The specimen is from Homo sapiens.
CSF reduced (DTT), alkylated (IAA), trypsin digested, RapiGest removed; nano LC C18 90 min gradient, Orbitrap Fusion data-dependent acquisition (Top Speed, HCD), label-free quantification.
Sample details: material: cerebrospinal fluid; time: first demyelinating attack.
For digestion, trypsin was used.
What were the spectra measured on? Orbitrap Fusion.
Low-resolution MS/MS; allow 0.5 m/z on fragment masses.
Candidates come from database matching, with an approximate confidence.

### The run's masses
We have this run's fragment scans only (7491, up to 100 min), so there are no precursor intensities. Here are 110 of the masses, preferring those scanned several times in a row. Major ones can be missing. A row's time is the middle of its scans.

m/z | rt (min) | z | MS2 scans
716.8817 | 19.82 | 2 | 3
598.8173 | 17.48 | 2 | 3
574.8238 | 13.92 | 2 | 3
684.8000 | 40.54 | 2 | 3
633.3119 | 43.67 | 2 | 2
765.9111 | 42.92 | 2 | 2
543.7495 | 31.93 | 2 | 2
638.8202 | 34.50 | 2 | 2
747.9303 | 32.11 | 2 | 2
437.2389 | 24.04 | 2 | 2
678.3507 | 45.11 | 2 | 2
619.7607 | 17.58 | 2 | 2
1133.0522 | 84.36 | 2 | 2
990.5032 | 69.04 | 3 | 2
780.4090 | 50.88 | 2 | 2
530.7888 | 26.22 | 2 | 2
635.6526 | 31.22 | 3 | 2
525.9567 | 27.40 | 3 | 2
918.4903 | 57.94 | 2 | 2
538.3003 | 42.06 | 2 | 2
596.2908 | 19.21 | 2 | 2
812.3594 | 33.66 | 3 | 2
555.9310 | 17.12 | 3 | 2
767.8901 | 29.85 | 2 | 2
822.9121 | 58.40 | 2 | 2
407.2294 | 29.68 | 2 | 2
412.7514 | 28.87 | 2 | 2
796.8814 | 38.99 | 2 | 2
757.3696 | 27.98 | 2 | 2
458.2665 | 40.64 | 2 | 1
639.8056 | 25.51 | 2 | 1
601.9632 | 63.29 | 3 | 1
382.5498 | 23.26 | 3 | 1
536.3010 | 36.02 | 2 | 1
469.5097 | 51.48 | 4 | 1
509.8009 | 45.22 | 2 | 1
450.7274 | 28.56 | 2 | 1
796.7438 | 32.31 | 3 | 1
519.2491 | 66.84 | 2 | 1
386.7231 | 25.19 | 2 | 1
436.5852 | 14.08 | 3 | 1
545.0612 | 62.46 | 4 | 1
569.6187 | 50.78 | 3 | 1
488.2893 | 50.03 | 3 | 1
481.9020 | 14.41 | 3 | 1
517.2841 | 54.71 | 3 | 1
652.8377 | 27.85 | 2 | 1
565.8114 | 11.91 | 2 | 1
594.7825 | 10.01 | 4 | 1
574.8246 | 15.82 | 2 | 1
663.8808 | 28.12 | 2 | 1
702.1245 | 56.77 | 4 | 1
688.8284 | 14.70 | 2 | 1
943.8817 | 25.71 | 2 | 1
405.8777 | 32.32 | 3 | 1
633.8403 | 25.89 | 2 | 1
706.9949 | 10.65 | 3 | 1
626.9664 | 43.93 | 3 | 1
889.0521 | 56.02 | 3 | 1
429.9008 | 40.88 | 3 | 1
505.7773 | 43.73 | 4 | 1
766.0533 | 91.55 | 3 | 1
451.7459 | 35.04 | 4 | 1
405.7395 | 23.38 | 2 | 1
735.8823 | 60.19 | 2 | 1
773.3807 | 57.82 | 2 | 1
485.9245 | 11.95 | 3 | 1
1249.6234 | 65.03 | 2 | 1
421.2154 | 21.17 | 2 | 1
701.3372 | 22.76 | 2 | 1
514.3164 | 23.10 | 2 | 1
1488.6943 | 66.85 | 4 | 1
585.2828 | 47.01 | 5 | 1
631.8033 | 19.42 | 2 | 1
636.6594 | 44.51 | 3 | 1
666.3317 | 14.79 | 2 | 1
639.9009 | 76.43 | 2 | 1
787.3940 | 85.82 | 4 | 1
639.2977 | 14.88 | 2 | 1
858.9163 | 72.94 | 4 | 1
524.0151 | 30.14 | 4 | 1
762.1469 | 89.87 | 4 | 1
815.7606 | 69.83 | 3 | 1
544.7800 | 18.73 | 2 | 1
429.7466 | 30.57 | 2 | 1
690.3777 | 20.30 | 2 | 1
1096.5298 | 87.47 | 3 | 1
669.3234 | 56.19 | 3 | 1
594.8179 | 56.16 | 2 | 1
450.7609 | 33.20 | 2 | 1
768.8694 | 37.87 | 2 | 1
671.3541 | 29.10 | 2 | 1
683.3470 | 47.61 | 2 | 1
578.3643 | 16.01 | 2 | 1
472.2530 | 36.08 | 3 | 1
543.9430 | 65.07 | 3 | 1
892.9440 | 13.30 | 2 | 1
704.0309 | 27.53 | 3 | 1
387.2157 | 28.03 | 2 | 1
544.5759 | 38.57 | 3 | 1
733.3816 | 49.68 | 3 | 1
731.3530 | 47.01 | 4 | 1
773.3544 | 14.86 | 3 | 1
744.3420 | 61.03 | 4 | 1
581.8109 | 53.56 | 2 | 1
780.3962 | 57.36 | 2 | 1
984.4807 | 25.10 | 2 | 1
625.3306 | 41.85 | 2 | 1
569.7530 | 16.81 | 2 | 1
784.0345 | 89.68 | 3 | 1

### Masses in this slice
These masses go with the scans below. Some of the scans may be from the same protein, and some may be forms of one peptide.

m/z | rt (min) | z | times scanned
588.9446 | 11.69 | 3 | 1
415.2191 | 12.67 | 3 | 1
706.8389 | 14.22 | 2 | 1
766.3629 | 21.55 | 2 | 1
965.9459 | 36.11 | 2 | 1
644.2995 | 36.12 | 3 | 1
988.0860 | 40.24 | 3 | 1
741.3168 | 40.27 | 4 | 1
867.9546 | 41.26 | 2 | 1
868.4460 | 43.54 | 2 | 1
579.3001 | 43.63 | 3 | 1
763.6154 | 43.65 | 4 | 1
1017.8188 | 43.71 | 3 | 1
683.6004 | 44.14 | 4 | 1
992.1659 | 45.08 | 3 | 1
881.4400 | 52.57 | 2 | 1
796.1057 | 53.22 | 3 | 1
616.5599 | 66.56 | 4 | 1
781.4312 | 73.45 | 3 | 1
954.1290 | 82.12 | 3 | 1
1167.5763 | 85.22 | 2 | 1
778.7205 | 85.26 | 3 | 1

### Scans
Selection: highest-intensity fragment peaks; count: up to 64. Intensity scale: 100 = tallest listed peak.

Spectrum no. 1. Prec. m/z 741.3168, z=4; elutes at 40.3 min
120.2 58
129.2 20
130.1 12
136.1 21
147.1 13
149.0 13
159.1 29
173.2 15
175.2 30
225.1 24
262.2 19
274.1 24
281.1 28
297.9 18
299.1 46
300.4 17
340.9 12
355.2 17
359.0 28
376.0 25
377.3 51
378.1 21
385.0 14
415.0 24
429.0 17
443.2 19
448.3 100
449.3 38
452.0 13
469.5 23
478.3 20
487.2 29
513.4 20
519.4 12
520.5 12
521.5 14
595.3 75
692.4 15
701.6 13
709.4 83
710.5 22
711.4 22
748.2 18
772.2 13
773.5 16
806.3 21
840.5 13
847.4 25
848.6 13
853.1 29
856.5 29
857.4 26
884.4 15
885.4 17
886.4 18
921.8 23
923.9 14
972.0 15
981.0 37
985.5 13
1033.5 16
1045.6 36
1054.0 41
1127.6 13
Peptide call: HSC(+57.02)QSDGNSIYFHGNEGSEFNFATTR (prob. 0.99)
Source protein: Reelin (RELN, P78509)
Interpreted peaks: {"175.2": "y1", "377.3": "y3", "448.3": "y4", "595.3": "y5", "709.4": "y6", "856.5": "y7", "985.5": "y8", "225.1": "b2", "772.2": "b7", "886.4": "b8", "487.2": "b9++", "853.1": "b15++", "1054.0": "b19++", "1127.6": "b20++", "692.4": "y6-NH3", "120.2": "immonium F", "136.1": "immonium Y", "449.3": "y4 iso1", "710.5": "y6 iso1"}

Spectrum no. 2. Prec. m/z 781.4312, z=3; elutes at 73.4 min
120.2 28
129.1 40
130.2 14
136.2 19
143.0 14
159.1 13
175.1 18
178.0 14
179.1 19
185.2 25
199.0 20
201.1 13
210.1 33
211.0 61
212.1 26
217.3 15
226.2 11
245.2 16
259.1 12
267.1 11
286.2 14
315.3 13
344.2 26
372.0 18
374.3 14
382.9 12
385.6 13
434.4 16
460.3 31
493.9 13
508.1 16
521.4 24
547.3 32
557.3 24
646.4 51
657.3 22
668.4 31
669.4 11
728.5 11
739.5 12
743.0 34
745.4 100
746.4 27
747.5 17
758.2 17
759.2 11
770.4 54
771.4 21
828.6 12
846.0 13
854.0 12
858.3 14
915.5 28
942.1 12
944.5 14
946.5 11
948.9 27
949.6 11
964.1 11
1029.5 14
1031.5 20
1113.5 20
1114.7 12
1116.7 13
Peptide call: LRWWQPFVISNGIVVSGVER (prob. 0.99)
Source protein: Reelin (RELN, P78509)
Interpreted peaks: {"175.1": "y1", "460.3": "y4", "547.3": "y5", "646.4": "y6", "745.4": "y7", "915.5": "y9", "1116.7": "y11", "770.4": "b5", "434.4": "b6++", "508.1": "b7++", "1113.5": "b8", "557.3": "b8++", "657.3": "b10++", "743.0": "b12++", "942.1": "b16++", "120.2": "immonium F", "159.1": "immonium W", "746.4": "y7 iso1", "771.4": "b5 iso1", "1114.7": "b8 iso1"}

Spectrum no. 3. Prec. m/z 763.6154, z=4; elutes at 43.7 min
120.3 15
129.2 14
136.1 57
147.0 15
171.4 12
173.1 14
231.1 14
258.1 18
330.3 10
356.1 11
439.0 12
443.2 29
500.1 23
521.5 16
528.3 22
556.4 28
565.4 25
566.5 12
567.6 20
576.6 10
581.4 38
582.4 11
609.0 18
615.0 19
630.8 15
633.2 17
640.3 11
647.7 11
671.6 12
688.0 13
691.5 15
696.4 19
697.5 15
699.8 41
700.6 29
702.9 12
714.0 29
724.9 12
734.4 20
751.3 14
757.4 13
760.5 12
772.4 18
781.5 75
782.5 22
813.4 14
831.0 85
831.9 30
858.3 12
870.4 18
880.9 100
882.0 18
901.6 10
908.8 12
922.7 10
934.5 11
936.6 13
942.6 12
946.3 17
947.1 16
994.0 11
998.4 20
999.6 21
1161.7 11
Peptide call: AFHTASVLGNYMVVYGGNVHTHYQEEK (prob. 0.99)
Source protein: Multiple epidermal growth factor-like domains protein 8 (MEGF8, Q7Z7M0)
Interpreted peaks: {"147.0": "y1", "934.5": "y7", "671.6": "y11++", "699.8": "y12++", "781.5": "y13++", "521.5": "y13+++", "831.0": "y14++", "880.9": "y15++", "946.3": "y16++", "356.1": "b3", "528.3": "b5", "998.4": "b10", "1161.7": "b11", "581.4": "b11++", "136.1": "immonium Y"}

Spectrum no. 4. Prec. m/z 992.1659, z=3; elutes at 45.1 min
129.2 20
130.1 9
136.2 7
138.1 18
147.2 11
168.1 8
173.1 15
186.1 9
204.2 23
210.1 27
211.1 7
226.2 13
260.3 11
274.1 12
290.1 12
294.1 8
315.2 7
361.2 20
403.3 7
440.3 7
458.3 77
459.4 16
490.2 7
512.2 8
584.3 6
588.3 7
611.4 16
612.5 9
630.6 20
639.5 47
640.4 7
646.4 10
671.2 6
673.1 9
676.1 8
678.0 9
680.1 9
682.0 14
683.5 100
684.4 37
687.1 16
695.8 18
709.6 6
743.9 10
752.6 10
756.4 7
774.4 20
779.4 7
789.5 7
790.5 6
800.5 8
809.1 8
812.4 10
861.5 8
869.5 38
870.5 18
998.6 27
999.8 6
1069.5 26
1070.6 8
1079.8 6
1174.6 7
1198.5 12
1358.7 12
Peptide call: KPQSAVYSTGSNGILLC(+57.02)EAEGEPQPTIK (prob. 0.99)
Source protein: Neural cell adhesion molecule L1-like protein (CHL1, O00533)
Interpreted peaks: {"147.2": "y1", "260.3": "y2", "361.2": "y3", "458.3": "y4", "683.5": "y6", "812.4": "y7", "869.5": "y8", "998.6": "y9", "1069.5": "y10", "1198.5": "y11", "1358.7": "y12", "680.1": "y12++", "226.2": "b2", "512.2": "b5", "611.4": "b6", "774.4": "b7", "861.5": "b8", "639.5": "b13++", "695.8": "b14++", "752.6": "b15++", "809.1": "b16++", "129.2": "y1-H2O", "440.3": "y4-H2O", "756.4": "b7-H2O", "687.1": "b14-H2O++", "136.2": "immonium Y", "459.4": "y4 iso1", "684.4": "y6 iso1", "870.5": "y8 iso1", "1070.6": "y10 iso1"}

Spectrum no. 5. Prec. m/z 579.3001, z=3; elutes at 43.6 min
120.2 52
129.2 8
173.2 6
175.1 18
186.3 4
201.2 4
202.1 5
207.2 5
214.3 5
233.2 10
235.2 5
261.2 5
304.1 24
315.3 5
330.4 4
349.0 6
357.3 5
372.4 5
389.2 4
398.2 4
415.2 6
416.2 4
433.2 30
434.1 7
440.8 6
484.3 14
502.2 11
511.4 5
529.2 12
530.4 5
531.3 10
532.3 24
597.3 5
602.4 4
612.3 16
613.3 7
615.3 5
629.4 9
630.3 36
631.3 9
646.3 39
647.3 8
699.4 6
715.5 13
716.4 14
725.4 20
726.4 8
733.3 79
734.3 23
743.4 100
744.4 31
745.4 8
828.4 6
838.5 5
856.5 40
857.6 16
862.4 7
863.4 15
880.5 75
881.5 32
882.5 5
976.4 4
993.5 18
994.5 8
Peptide call: KIDGDTIIFSNVQ(+0.98)ER (prob. 0.98)
Source protein: Neuronal cell adhesion molecule (NRCAM, Q92823)
Interpreted peaks: {"175.1": "y1", "304.1": "y2", "433.2": "y3", "532.3": "y4", "646.3": "y5", "733.3": "y6", "880.5": "y7", "440.8": "y7++", "993.5": "y8", "357.3": "b3", "529.2": "b5", "630.3": "b6", "743.4": "b7", "372.4": "b7++", "856.5": "b8", "502.2": "b9++", "415.2": "y3-H2O", "629.4": "y5-NH3", "862.4": "y7-H2O", "863.4": "y7-NH3", "612.3": "b6-H2O", "725.4": "b7-H2O", "838.5": "b8-H2O", "214.3": "a2", "120.2": "immonium F", "434.1": "y3 iso1", "530.4": "b5 iso1", "631.3": "b6 iso1", "647.3": "y5 iso1", "734.3": "y6 iso1", "744.4": "b7 iso1", "857.6": "b8 iso1", "881.5": "y7 iso1", "994.5": "y8 iso1"}

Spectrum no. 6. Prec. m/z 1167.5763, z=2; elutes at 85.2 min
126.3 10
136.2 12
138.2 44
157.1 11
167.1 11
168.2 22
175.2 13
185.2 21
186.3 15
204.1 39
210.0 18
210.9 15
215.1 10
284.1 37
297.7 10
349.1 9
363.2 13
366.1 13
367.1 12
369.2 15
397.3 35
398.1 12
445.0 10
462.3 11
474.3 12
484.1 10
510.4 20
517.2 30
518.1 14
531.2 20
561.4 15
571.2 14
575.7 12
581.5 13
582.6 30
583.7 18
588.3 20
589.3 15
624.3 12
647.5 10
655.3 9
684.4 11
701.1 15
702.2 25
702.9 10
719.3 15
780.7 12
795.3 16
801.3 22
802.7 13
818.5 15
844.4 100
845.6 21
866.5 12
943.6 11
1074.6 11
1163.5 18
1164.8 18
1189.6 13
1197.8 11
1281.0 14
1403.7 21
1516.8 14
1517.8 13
Peptide call: EGANYALVIDVDMVPSEGLWR (prob. 0.99)
Source protein: Beta-1,4-glucuronyltransferase 1 (B4GAT1, O43505)
Interpreted peaks: {"175.2": "y1", "474.3": "y3", "531.2": "y4", "844.4": "y7", "943.6": "y8", "1074.6": "y9", "1189.6": "y10", "1403.7": "y12", "1516.8": "y13", "719.3": "b7", "818.5": "b8", "157.1": "y1-H2O", "517.2": "b5-H2O", "588.3": "b6-H2O", "801.3": "b8-NH3", "702.2": "b7-NH3 or y12++", "136.2": "immonium Y", "845.6": "y7 iso1", "1517.8": "y13 iso1"}

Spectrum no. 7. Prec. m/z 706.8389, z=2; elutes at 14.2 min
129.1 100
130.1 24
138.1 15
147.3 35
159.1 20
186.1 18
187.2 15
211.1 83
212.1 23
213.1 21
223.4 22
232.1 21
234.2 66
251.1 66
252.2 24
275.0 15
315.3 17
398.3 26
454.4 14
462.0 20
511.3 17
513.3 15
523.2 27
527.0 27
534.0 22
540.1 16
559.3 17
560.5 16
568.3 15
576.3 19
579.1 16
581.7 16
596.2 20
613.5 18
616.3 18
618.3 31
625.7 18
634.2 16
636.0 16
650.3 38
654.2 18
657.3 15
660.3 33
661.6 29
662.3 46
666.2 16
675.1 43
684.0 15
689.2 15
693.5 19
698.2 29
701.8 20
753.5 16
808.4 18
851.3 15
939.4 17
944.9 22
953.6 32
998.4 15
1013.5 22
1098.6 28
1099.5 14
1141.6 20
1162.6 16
Peptide call: LHM(+15.99)LELHC(+57.02)ESK (prob. 0.99)
Source protein: Neural cell adhesion molecule L1-like protein (CHL1, O00533)
Interpreted peaks: {"147.3": "y1", "234.2": "y2", "523.2": "y4", "660.3": "y5", "1162.6": "y9", "650.3": "y10++", "251.1": "b2", "398.3": "b3", "511.3": "b4", "753.5": "b6", "129.1": "y1-H2O"}

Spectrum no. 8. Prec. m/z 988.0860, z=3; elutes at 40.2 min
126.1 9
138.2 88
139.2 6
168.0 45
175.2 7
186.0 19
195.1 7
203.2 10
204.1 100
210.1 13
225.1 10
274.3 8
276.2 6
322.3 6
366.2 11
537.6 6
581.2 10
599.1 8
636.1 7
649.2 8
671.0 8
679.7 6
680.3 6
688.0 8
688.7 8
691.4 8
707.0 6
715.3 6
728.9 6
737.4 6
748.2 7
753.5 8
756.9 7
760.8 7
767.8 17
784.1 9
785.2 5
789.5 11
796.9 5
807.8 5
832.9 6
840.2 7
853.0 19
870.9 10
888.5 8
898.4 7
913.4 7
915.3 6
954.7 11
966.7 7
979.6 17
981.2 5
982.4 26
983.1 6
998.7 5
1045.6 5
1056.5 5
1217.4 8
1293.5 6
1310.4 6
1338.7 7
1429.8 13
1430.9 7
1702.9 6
Same neutral mass as scan 1, at another charge and at about the same time. Shared peaks include scan 1's b2, b15++ and y1.
Peptide call: HSC(+57.02)QSDGNSIYFHGNEGSEFNFATTR (prob. 0.90)
Source protein: Reelin (RELN, P78509)
Interpreted peaks: {"175.2": "y1", "276.2": "y2", "1429.8": "y13", "784.1": "y14++", "225.1": "b2", "715.3": "b6", "767.8": "b13++", "853.0": "b15++", "1293.5": "b23++", "691.4": "y6-H2O", "982.4": "prec-H2O+++", "1430.9": "y13 iso1"}

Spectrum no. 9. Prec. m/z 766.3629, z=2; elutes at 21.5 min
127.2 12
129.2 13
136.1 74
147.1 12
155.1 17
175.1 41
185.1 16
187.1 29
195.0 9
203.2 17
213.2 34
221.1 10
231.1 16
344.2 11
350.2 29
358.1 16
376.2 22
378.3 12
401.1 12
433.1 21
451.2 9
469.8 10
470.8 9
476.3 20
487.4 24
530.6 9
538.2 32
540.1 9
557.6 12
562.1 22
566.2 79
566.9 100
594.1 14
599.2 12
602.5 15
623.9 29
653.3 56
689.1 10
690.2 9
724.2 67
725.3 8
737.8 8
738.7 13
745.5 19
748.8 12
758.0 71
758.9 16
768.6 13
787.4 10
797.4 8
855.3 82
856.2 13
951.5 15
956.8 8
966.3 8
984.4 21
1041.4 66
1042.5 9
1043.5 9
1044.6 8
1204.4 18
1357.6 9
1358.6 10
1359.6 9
Peptide call: GPMDASVEEEGVRR (prob. 0.99)
Source protein: Cystatin-C (CST3, P01034)
Interpreted peaks: {"175.1": "y1", "487.4": "y4", "745.5": "y6", "566.2": "y10++", "623.9": "y11++", "737.8": "y13++", "155.1": "b2", "401.1": "b4", "787.4": "b8", "1357.6": "b13", "127.2": "a2"}

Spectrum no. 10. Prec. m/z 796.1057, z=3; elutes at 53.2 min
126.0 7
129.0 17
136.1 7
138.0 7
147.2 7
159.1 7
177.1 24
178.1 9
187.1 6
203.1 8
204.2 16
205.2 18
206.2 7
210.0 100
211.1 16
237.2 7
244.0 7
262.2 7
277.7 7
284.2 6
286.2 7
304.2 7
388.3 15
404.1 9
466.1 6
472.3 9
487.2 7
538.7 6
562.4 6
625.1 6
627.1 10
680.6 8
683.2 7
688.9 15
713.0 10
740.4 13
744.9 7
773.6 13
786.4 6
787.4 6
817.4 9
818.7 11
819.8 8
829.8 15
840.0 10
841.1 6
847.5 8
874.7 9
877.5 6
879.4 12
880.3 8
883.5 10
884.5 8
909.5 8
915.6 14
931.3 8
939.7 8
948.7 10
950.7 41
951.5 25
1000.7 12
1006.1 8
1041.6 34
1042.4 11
Peptide call: YSHVAAVLGGSVLLVAGGYSGRPR (prob. 0.90)
Source protein: Multiple epidermal growth factor-like domains protein 8 (MEGF8, Q7Z7M0)
Interpreted peaks: {"744.9": "y15++", "773.6": "y16++", "879.4": "y18++", "950.7": "y20++", "713.0": "y22+++", "388.3": "b3", "487.2": "b4", "562.4": "b12-H2O++"}

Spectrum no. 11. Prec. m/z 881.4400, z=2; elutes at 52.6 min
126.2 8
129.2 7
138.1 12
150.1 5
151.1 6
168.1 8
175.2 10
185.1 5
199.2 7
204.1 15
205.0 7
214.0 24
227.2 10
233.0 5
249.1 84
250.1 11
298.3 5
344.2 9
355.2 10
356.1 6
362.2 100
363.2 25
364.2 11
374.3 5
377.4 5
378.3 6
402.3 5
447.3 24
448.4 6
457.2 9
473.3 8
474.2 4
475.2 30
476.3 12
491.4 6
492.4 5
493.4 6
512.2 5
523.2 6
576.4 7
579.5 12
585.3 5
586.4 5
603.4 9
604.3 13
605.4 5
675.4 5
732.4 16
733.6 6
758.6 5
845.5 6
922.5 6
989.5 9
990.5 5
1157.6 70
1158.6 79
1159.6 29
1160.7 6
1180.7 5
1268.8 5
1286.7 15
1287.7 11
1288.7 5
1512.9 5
Peptide call: TPVGSC(+57.02)FLAQPESGRR (prob. 0.90)
Source protein: Integrin alpha-IIb (ITGA2B, P08514)
Interpreted peaks: {"175.2": "y1", "475.2": "y4", "604.3": "y5", "199.2": "b2", "298.3": "b3", "355.2": "b4", "1158.6": "b11", "1287.7": "b12", "457.2": "y4-H2O", "585.3": "b6-NH3", "732.4": "b7-NH3", "476.3": "y4 iso1", "605.4": "y5 iso1", "733.6": "b7-NH3 iso1", "1159.6": "b11 iso1", "1288.7": "b12 iso1"}

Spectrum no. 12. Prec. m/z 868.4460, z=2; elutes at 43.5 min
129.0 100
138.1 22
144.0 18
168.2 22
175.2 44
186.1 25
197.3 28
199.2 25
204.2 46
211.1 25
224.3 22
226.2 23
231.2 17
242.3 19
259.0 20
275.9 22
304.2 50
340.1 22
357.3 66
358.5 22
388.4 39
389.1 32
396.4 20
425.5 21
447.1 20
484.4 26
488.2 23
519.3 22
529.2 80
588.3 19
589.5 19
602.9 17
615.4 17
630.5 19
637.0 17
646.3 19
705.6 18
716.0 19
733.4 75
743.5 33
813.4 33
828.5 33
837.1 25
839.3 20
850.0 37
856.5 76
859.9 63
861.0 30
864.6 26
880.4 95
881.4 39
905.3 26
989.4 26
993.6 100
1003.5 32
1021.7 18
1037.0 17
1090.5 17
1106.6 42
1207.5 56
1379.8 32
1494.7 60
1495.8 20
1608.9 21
Same neutral mass as scan 5, at another charge and at about the same time. The peaks in common include that scan's b7, b8, y1, y2, y5, y6, y7 and y8.
Peptide call: KIDGDTIIFSNVQ(+0.98)ER (prob. 0.95)
Source protein: Neuronal cell adhesion molecule (NRCAM, Q92823)
Interpreted peaks: {"175.2": "y1", "304.2": "y2", "646.3": "y5", "733.4": "y6", "880.4": "y7", "993.6": "y8", "1106.6": "y9", "1207.5": "y10", "1379.8": "y12", "1494.7": "y13", "242.3": "b2", "357.3": "b3", "529.2": "b5", "630.5": "b6", "743.5": "b7", "856.5": "b8", "1003.5": "b9", "1090.5": "b10", "602.9": "b11++", "224.3": "b2-H2O", "340.1": "b3-NH3", "396.4": "b4-H2O", "859.9": "prec-H2O++", "881.4": "y7 iso1", "1495.8": "y13 iso1"}

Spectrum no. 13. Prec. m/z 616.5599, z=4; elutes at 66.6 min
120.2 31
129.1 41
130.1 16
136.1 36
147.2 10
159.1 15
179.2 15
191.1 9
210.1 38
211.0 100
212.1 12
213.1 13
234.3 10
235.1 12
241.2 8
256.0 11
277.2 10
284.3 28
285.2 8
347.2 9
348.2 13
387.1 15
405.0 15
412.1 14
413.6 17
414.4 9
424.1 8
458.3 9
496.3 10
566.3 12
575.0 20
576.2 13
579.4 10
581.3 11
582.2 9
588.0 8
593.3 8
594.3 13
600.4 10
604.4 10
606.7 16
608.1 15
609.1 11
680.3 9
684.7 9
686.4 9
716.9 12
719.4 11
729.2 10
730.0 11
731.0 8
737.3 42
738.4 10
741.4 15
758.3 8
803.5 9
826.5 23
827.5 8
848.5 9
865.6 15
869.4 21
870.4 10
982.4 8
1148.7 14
Peptide call: KAFC(+57.02)SFQIYAVPWQGTMTLSK (prob. 0.99)
Source protein: Cystatin-C (CST3, P01034)
Interpreted peaks: {"147.2": "y1", "234.3": "y2", "579.4": "y5", "680.3": "y6", "737.3": "y7", "865.6": "y8", "1148.7": "y10", "575.0": "y10++", "594.3": "b5", "869.4": "b7", "982.4": "b8", "129.1": "y1-H2O", "719.4": "y7-H2O", "848.5": "y8-NH3", "347.2": "y3 or b3", "741.4": "b6 or y13++", "120.2": "immonium F", "136.1": "immonium Y", "159.1": "immonium W", "738.4": "y7 iso1", "870.4": "b7 iso1"}

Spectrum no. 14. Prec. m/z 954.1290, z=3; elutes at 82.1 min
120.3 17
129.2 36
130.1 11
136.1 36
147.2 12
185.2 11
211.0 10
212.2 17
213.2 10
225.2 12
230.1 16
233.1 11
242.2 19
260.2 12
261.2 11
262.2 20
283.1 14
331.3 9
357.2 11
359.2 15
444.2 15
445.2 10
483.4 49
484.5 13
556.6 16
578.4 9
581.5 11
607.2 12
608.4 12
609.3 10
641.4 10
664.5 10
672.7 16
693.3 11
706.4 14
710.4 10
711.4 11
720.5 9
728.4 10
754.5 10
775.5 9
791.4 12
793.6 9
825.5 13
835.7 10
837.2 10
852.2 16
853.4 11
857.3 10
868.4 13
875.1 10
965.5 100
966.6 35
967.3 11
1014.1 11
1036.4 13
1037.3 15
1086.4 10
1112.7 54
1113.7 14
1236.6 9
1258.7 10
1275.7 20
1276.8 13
Peptide call: TKTYSEDNFEELQYFPNFYALLK (prob. 0.99)
Source protein: Secretogranin-3 (SCG3, Q8WXD2)
Interpreted peaks: {"147.2": "y1", "260.2": "y2", "444.2": "y4", "607.2": "y5", "754.5": "y6", "868.4": "y7", "965.5": "y8", "483.4": "y8++", "1112.7": "y9", "1275.7": "y10", "230.1": "b2", "331.3": "b3", "710.4": "b6", "825.5": "b7", "1086.4": "b9", "672.7": "b11++", "793.6": "b13++", "875.1": "b14++", "129.2": "y1-H2O", "242.2": "y2-H2O", "1258.7": "y10-NH3", "212.2": "b2-H2O", "693.3": "b6-NH3", "720.5": "b12-H2O++", "136.1": "immonium Y", "966.6": "y8 iso1", "1113.7": "y9 iso1", "1276.8": "y10 iso1"}

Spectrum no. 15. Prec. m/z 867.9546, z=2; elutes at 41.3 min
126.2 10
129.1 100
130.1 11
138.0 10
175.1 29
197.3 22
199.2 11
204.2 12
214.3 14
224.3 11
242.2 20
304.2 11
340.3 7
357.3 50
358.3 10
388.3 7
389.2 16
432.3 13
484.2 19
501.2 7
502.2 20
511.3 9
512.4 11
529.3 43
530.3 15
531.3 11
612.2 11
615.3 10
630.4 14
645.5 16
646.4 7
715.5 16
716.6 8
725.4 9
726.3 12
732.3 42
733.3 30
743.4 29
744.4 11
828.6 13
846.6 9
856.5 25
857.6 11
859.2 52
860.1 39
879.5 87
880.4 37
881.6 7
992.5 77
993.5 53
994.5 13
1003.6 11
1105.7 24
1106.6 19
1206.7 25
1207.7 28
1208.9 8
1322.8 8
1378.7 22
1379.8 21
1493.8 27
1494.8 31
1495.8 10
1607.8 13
Against scan 12, this peptide measures about 0.98 Da lighter. Recurring here: that scan's b3, b5, b6, b7, b8, b9, y1 and y2.
Peptide call: KIDGDTIIFSNVQER (prob. 0.99)
Source protein: Neuronal cell adhesion molecule (NRCAM, Q92823)
Interpreted peaks: {"175.1": "y1", "304.2": "y2", "432.3": "y3", "531.3": "y4", "645.5": "y5", "732.3": "y6", "879.5": "y7", "992.5": "y8", "1105.7": "y9", "1206.7": "y10", "1378.7": "y12", "1493.8": "y13", "242.2": "b2", "357.3": "b3", "529.3": "b5", "630.4": "b6", "743.4": "b7", "856.5": "b8", "1003.6": "b9", "502.2": "b9++", "224.3": "b2-H2O", "340.3": "b3-NH3", "511.3": "b5-H2O", "612.2": "b6-H2O", "725.4": "b7-H2O", "726.3": "b7-NH3", "214.3": "a2", "501.2": "a5", "859.2": "prec-H2O++", "358.3": "b3 iso1", "530.3": "b5 iso1", "646.4": "y5 iso1", "744.4": "b7 iso1", "857.6": "b8 iso1", "880.4": "y7 iso1", "993.5": "y8 iso1", "1106.6": "y9 iso1", "1379.8": "y12 iso1", "1494.8": "y13 iso1"}

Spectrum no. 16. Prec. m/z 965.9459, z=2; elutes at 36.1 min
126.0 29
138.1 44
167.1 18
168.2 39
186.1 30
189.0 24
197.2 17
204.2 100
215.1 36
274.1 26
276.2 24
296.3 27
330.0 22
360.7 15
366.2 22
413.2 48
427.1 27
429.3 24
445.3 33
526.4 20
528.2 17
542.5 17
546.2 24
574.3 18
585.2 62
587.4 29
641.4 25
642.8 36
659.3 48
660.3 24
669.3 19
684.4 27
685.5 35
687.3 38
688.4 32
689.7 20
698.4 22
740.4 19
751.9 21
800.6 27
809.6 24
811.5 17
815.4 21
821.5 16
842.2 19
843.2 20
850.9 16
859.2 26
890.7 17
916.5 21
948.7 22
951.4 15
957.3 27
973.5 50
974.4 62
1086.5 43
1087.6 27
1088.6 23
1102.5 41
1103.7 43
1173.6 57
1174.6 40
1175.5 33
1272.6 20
Peptide call: LTVDDDVAEGTMVGDHTR (prob. 0.99)
Source protein: Neurexin-3 (NRXN3, Q9Y4C0)
Interpreted peaks: {"276.2": "y2", "413.2": "y3", "528.2": "y4", "585.2": "y5", "684.4": "y6", "815.4": "y7", "916.5": "y8", "973.5": "y9", "1102.5": "y10", "1173.6": "y11", "587.4": "y11++", "1272.6": "y12", "751.9": "y14++", "809.6": "y15++", "215.1": "b2", "429.3": "b4", "659.3": "b6", "197.2": "b2-H2O", "296.3": "b3-H2O", "526.4": "b5-H2O", "641.4": "b6-H2O", "740.4": "b7-H2O", "660.3": "b6 iso1", "1174.6": "y11 iso1"}

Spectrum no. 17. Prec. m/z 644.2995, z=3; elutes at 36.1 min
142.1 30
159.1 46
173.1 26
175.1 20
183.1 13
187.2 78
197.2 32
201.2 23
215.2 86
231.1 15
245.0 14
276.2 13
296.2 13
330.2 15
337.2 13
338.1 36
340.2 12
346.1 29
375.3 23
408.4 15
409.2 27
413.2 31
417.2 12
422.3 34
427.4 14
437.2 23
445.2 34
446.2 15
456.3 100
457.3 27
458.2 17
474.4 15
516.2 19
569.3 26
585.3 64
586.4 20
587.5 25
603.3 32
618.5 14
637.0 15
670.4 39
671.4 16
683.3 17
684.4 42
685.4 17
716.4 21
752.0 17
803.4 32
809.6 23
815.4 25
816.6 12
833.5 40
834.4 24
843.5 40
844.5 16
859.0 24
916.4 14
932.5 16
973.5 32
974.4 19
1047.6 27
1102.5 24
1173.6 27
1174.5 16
The same neutral mass as scan 16, at another charge and at about the same time. The peaks in common include scan 16's y7, y8, y9, y10, y11, y11++, y14++ and y15++.
Peptide call: LTVDDDVAEGTMVGDHTR (prob. 0.99)
Source protein: Neurexin-3 (NRXN3, Q9Y4C0)
Interpreted peaks: {"175.1": "y1", "276.2": "y2", "413.2": "y3", "585.3": "y5", "684.4": "y6", "815.4": "y7", "408.4": "y7++", "916.4": "y8", "973.5": "y9", "1102.5": "y10", "1173.6": "y11", "587.5": "y11++", "637.0": "y12++", "752.0": "y14++", "809.6": "y15++", "859.0": "y16++", "215.2": "b2", "197.2": "b2-H2O", "296.2": "b3-H2O", "187.2": "a2", "586.4": "y5 iso1", "685.4": "y6 iso1", "816.6": "y7 iso1", "974.4": "y9 iso1", "1174.5": "y11 iso1"}

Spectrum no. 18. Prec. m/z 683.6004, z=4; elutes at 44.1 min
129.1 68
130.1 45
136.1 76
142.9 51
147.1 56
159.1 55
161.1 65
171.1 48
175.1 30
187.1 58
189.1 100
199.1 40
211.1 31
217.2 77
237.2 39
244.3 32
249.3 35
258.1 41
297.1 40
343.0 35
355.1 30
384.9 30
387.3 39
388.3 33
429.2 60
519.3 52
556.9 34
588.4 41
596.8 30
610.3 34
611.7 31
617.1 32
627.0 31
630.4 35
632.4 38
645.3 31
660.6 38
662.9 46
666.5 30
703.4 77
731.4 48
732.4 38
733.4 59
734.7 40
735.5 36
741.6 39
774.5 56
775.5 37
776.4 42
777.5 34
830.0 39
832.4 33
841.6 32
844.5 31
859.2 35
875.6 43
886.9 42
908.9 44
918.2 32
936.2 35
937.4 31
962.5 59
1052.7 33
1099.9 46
Peptide call: TSESEGVILHGEGQQGDYITLELKK (prob. 0.90)
Source protein: Contactin-associated protein-like 2 (CNTNAP2, Q9UHC6)
Interpreted peaks: {"147.1": "y1", "630.4": "y5", "731.4": "y6", "844.5": "y7", "908.9": "y16++", "1099.9": "y20++", "189.1": "b2", "129.1": "y1-H2O", "161.1": "a2", "136.1": "immonium Y"}

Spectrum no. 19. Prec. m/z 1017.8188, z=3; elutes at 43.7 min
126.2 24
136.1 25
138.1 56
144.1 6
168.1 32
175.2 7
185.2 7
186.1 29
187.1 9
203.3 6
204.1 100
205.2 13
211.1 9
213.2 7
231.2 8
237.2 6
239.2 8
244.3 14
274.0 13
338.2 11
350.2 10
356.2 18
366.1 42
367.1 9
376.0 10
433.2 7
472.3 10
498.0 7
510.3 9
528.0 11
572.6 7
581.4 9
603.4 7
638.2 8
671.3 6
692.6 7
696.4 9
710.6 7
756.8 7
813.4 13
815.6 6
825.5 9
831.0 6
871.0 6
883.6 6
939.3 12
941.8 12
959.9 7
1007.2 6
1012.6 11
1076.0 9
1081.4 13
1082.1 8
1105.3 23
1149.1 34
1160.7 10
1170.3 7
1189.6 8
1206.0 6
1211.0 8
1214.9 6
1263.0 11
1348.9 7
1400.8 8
The same neutral mass as scan 3, in a different charge state and at about the same time. The peaks in common include scan 3's b3, y11++ and y14++.
Peptide call: AFHTASVLGNYMVVYGGNVHTHYQEEK (prob. 0.90)
Source protein: Multiple epidermal growth factor-like domains protein 8 (MEGF8, Q7Z7M0)
Interpreted peaks: {"203.3": "y3++", "671.3": "y11++", "831.0": "y14++", "813.4": "y21+++", "1263.0": "y22++", "1348.9": "y24++", "356.2": "b3", "941.8": "b18++", "1160.7": "y20-H2O++", "338.2": "b3-H2O", "510.3": "b5-H2O", "581.4": "b11++ or y15-H2O+++", "136.1": "immonium Y"}

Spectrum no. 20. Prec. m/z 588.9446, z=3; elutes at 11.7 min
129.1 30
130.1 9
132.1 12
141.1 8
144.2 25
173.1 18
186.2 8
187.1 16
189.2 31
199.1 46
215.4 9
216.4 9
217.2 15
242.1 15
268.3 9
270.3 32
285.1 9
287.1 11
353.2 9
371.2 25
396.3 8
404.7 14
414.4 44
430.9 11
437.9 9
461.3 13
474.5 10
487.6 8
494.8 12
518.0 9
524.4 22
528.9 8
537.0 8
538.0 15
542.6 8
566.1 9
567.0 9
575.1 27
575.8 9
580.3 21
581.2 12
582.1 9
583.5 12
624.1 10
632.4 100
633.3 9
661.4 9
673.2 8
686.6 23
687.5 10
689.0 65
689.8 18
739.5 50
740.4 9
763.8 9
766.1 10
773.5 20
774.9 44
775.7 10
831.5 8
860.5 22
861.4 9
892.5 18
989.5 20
Peptide call: MAAPM(+15.99)NGQVC(+57.02)VVTGASR (prob. 0.35); alternatively GDLGMMGLPGSRGPM(+15.99)GSK picked at isotope +1 (prob. 0.15); alternatively M(+15.99)AAPMNGQVC(+57.02)VVTGASR (prob. 0.10)
Source protein: Dehydrogenase/reductase SDR family member 1 (DHRS1, Q96LJ7), if the peptide is right
Interpreted peaks, assuming the first: {"371.2": "b4", "632.4": "b6", "353.2": "b4-H2O", "633.3": "b6 iso1"}

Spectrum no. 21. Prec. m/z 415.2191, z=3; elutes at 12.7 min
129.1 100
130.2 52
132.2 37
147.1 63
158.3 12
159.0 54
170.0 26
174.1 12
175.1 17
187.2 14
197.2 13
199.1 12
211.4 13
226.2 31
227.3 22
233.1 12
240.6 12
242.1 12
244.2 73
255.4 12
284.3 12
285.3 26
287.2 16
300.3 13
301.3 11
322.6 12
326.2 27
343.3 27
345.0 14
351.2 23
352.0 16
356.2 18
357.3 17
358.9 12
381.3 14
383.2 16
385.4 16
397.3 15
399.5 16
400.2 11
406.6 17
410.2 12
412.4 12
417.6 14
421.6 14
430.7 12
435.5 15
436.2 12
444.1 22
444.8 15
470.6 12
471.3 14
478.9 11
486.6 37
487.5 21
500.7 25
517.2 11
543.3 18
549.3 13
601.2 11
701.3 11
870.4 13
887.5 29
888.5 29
Peptide call: WRKDDGELPK (prob. 0.99)
Source protein: Roundabout homolog 1 (ROBO1, Q9Y6N7)
Interpreted peaks: {"147.1": "y1", "244.2": "y2", "357.3": "y3", "543.3": "y5", "343.3": "b2", "471.3": "b3", "701.3": "b5", "351.2": "b5++", "887.5": "b7", "500.7": "b8++", "549.3": "b9++", "129.1": "y1-H2O", "226.2": "y2-H2O", "326.2": "b2-NH3", "159.0": "immonium W"}

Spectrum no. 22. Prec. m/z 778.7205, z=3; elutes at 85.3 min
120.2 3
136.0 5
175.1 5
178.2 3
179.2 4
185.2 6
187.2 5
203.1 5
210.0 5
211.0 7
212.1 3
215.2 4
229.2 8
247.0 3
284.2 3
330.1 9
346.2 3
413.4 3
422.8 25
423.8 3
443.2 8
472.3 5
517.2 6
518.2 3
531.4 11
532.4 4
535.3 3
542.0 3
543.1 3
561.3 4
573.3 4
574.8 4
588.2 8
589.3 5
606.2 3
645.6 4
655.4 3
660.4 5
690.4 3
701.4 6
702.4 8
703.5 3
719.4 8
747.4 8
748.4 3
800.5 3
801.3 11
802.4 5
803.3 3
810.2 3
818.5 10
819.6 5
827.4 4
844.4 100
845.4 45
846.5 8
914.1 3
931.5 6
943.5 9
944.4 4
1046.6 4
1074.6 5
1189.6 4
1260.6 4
The same neutral mass as scan 6, in a different charge state and at about the same time. Recurring here: that scan's b7, b8, y1, y4, y7, y8 and y10.
Peptide call: EGANYALVIDVDMVPSEGLWR (prob. 0.99)
Source protein: Beta-1,4-glucuronyltransferase 1 (B4GAT1, O43505)
Interpreted peaks: {"175.1": "y1", "531.4": "y4", "660.4": "y5", "747.4": "y6", "844.4": "y7", "422.8": "y7++", "943.5": "y8", "472.3": "y8++", "1189.6": "y10", "187.2": "b2", "535.3": "b5", "606.2": "b6", "719.4": "b7", "818.5": "b8", "931.5": "b9", "1046.6": "b10", "573.3": "b11++", "1260.6": "b12", "827.4": "y7-NH3", "701.4": "b7-H2O", "801.3": "b8-NH3", "136.0": "immonium Y", "532.4": "y4 iso1", "748.4": "y6 iso1", "802.4": "b8-NH3 iso1", "819.6": "b8 iso1", "845.4": "y7 iso1", "944.4": "y8 iso1"}

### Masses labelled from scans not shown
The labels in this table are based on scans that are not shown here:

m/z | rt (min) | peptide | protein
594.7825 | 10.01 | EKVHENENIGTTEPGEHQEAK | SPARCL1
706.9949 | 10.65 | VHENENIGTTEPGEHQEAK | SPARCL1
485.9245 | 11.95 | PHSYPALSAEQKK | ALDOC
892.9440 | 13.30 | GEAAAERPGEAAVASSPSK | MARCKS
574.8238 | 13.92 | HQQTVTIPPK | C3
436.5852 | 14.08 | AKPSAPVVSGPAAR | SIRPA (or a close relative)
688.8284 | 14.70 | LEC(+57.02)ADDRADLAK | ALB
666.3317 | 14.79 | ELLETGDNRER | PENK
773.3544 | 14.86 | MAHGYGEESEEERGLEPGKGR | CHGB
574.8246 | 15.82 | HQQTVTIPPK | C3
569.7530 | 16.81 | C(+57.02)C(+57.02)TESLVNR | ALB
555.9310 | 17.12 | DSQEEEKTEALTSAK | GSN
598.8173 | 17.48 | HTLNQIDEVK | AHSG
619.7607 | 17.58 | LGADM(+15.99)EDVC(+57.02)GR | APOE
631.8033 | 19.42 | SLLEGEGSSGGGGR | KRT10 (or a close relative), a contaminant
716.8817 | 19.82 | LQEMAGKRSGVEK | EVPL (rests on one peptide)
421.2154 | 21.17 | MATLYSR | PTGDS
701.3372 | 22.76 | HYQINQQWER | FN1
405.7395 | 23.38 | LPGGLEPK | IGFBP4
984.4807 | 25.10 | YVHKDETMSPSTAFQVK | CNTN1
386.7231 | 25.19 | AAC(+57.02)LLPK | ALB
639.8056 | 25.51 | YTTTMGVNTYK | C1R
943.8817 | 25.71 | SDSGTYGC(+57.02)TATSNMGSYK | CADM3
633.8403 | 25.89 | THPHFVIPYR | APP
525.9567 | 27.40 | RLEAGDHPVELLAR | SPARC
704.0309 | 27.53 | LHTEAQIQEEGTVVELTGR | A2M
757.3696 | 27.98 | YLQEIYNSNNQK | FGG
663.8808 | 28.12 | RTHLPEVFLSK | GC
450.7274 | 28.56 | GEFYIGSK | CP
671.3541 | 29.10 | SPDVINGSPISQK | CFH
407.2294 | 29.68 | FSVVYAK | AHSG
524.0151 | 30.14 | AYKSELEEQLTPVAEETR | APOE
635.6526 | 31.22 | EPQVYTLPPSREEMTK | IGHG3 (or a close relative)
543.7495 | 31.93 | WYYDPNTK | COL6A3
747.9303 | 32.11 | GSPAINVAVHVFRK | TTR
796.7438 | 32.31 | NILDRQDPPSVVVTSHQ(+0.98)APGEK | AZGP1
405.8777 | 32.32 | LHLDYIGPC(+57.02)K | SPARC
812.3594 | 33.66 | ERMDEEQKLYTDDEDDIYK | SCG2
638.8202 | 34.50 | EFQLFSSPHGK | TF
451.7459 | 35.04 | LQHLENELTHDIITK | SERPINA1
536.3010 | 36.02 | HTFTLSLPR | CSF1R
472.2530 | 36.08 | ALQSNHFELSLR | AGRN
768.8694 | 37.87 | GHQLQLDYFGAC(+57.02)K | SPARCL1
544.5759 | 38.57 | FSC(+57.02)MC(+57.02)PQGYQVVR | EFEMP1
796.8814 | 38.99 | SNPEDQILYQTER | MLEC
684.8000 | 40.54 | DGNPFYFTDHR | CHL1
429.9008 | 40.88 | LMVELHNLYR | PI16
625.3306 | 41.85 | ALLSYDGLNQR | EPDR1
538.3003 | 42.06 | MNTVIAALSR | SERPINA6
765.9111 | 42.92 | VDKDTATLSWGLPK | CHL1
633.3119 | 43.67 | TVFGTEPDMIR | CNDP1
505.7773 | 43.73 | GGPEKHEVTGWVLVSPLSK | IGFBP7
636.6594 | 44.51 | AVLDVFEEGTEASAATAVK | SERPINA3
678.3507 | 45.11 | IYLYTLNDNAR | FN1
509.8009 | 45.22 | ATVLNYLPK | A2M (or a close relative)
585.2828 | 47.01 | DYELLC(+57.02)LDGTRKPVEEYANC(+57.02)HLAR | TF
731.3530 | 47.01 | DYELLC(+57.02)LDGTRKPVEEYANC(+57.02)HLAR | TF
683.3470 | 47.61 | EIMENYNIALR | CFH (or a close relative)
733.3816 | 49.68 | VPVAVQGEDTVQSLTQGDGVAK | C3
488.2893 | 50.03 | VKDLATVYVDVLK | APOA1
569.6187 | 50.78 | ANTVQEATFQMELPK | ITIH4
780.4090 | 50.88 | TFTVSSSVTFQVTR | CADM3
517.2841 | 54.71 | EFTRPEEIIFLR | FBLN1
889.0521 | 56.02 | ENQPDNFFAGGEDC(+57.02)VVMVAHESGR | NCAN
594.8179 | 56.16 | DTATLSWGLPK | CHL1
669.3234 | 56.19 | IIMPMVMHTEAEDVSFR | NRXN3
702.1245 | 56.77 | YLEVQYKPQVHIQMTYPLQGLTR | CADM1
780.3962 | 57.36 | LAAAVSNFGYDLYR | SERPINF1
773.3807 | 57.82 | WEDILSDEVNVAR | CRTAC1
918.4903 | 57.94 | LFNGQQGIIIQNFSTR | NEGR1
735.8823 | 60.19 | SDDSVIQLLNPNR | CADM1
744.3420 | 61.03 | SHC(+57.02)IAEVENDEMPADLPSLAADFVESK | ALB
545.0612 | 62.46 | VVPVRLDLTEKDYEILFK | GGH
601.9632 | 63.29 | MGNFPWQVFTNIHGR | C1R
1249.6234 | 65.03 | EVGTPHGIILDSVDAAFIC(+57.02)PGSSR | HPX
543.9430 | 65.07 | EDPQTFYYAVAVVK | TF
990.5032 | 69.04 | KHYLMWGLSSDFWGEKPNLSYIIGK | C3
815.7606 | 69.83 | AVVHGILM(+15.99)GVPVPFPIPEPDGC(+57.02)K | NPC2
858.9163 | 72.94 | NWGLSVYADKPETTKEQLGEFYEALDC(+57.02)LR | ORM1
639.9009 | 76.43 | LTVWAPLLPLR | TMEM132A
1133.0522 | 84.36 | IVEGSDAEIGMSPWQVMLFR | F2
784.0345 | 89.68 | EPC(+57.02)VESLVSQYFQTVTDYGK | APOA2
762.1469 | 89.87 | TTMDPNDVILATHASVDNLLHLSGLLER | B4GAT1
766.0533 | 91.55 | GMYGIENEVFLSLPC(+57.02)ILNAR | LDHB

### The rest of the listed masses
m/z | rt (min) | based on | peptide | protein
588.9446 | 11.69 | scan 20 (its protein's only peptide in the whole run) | MAAPM(+15.99)NGQVC(+57.02)VVTGASR (only a guess) | DHRS1, if the peptide is right (rests on one peptide)
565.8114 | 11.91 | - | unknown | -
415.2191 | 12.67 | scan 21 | WRKDDGELPK | ROBO1
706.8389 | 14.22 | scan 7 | LHM(+15.99)LELHC(+57.02)ESK | CHL1
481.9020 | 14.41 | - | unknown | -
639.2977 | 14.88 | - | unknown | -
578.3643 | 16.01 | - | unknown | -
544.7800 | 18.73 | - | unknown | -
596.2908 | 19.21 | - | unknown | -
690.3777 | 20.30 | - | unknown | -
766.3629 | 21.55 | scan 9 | GPMDASVEEEGVRR | CST3
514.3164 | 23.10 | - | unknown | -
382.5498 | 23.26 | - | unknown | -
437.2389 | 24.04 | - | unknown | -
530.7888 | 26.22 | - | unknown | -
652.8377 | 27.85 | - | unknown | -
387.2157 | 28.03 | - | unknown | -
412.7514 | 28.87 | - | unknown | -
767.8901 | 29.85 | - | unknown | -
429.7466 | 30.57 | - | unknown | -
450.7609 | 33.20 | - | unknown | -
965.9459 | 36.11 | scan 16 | LTVDDDVAEGTMVGDHTR | NRXN3
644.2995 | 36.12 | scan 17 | LTVDDDVAEGTMVGDHTR | NRXN3
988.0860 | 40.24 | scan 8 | HSC(+57.02)QSDGNSIYFHGNEGSEFNFATTR | RELN
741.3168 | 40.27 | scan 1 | HSC(+57.02)QSDGNSIYFHGNEGSEFNFATTR | RELN
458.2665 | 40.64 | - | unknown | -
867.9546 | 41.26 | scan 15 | KIDGDTIIFSNVQER | NRCAM
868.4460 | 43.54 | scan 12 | KIDGDTIIFSNVQ(+0.98)ER | NRCAM
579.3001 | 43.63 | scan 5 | KIDGDTIIFSNVQ(+0.98)ER | NRCAM
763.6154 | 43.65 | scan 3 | AFHTASVLGNYMVVYGGNVHTHYQEEK | MEGF8
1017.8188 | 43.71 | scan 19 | AFHTASVLGNYMVVYGGNVHTHYQEEK | MEGF8
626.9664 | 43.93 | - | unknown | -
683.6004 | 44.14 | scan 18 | TSESEGVILHGEGQQGDYITLELKK | CNTNAP2
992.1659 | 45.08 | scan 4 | KPQSAVYSTGSNGILLC(+57.02)EAEGEPQPTIK | CHL1
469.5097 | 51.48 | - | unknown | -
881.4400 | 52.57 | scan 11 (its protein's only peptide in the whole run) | TPVGSC(+57.02)FLAQPESGRR | ITGA2B (rests on one peptide)
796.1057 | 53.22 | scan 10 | YSHVAAVLGGSVLLVAGGYSGRPR | MEGF8
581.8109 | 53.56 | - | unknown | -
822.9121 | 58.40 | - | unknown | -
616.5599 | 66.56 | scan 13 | KAFC(+57.02)SFQIYAVPWQGTMTLSK | CST3
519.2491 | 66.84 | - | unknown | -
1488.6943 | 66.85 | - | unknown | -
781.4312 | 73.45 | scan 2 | LRWWQPFVISNGIVVSGVER | RELN
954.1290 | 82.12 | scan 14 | TKTYSEDNFEELQYFPNFYALLK | SCG3
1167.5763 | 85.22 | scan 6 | EGANYALVIDVDMVPSEGLWR | B4GAT1
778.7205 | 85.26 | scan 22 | EGANYALVIDVDMVPSEGLWR | B4GAT1
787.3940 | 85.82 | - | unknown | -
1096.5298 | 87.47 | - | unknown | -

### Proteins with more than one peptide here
- Scans 1, 2 and 8: 2 peptides of Reelin (RELN, P78509). These scans cover residues 382-407 and 3019-3038 of its 3460 residues.
- Scans 3, 10 and 19: 2 peptides of Multiple epidermal growth factor-like domains protein 8 (MEGF8, Q7Z7M0). These scans cover residues 449-475 and 514-537 of its 2845 residues.
- Scans 4 and 7: 2 peptides of Neural cell adhesion molecule L1-like protein (CHL1, O00533). These scans cover residues 336-363 and 529-539 of its 1208 residues.
- Scans 9 and 13: 2 peptides of Cystatin-C (CST3, P01034). These scans cover residues 38-51 and 120-140 of its 146 residues.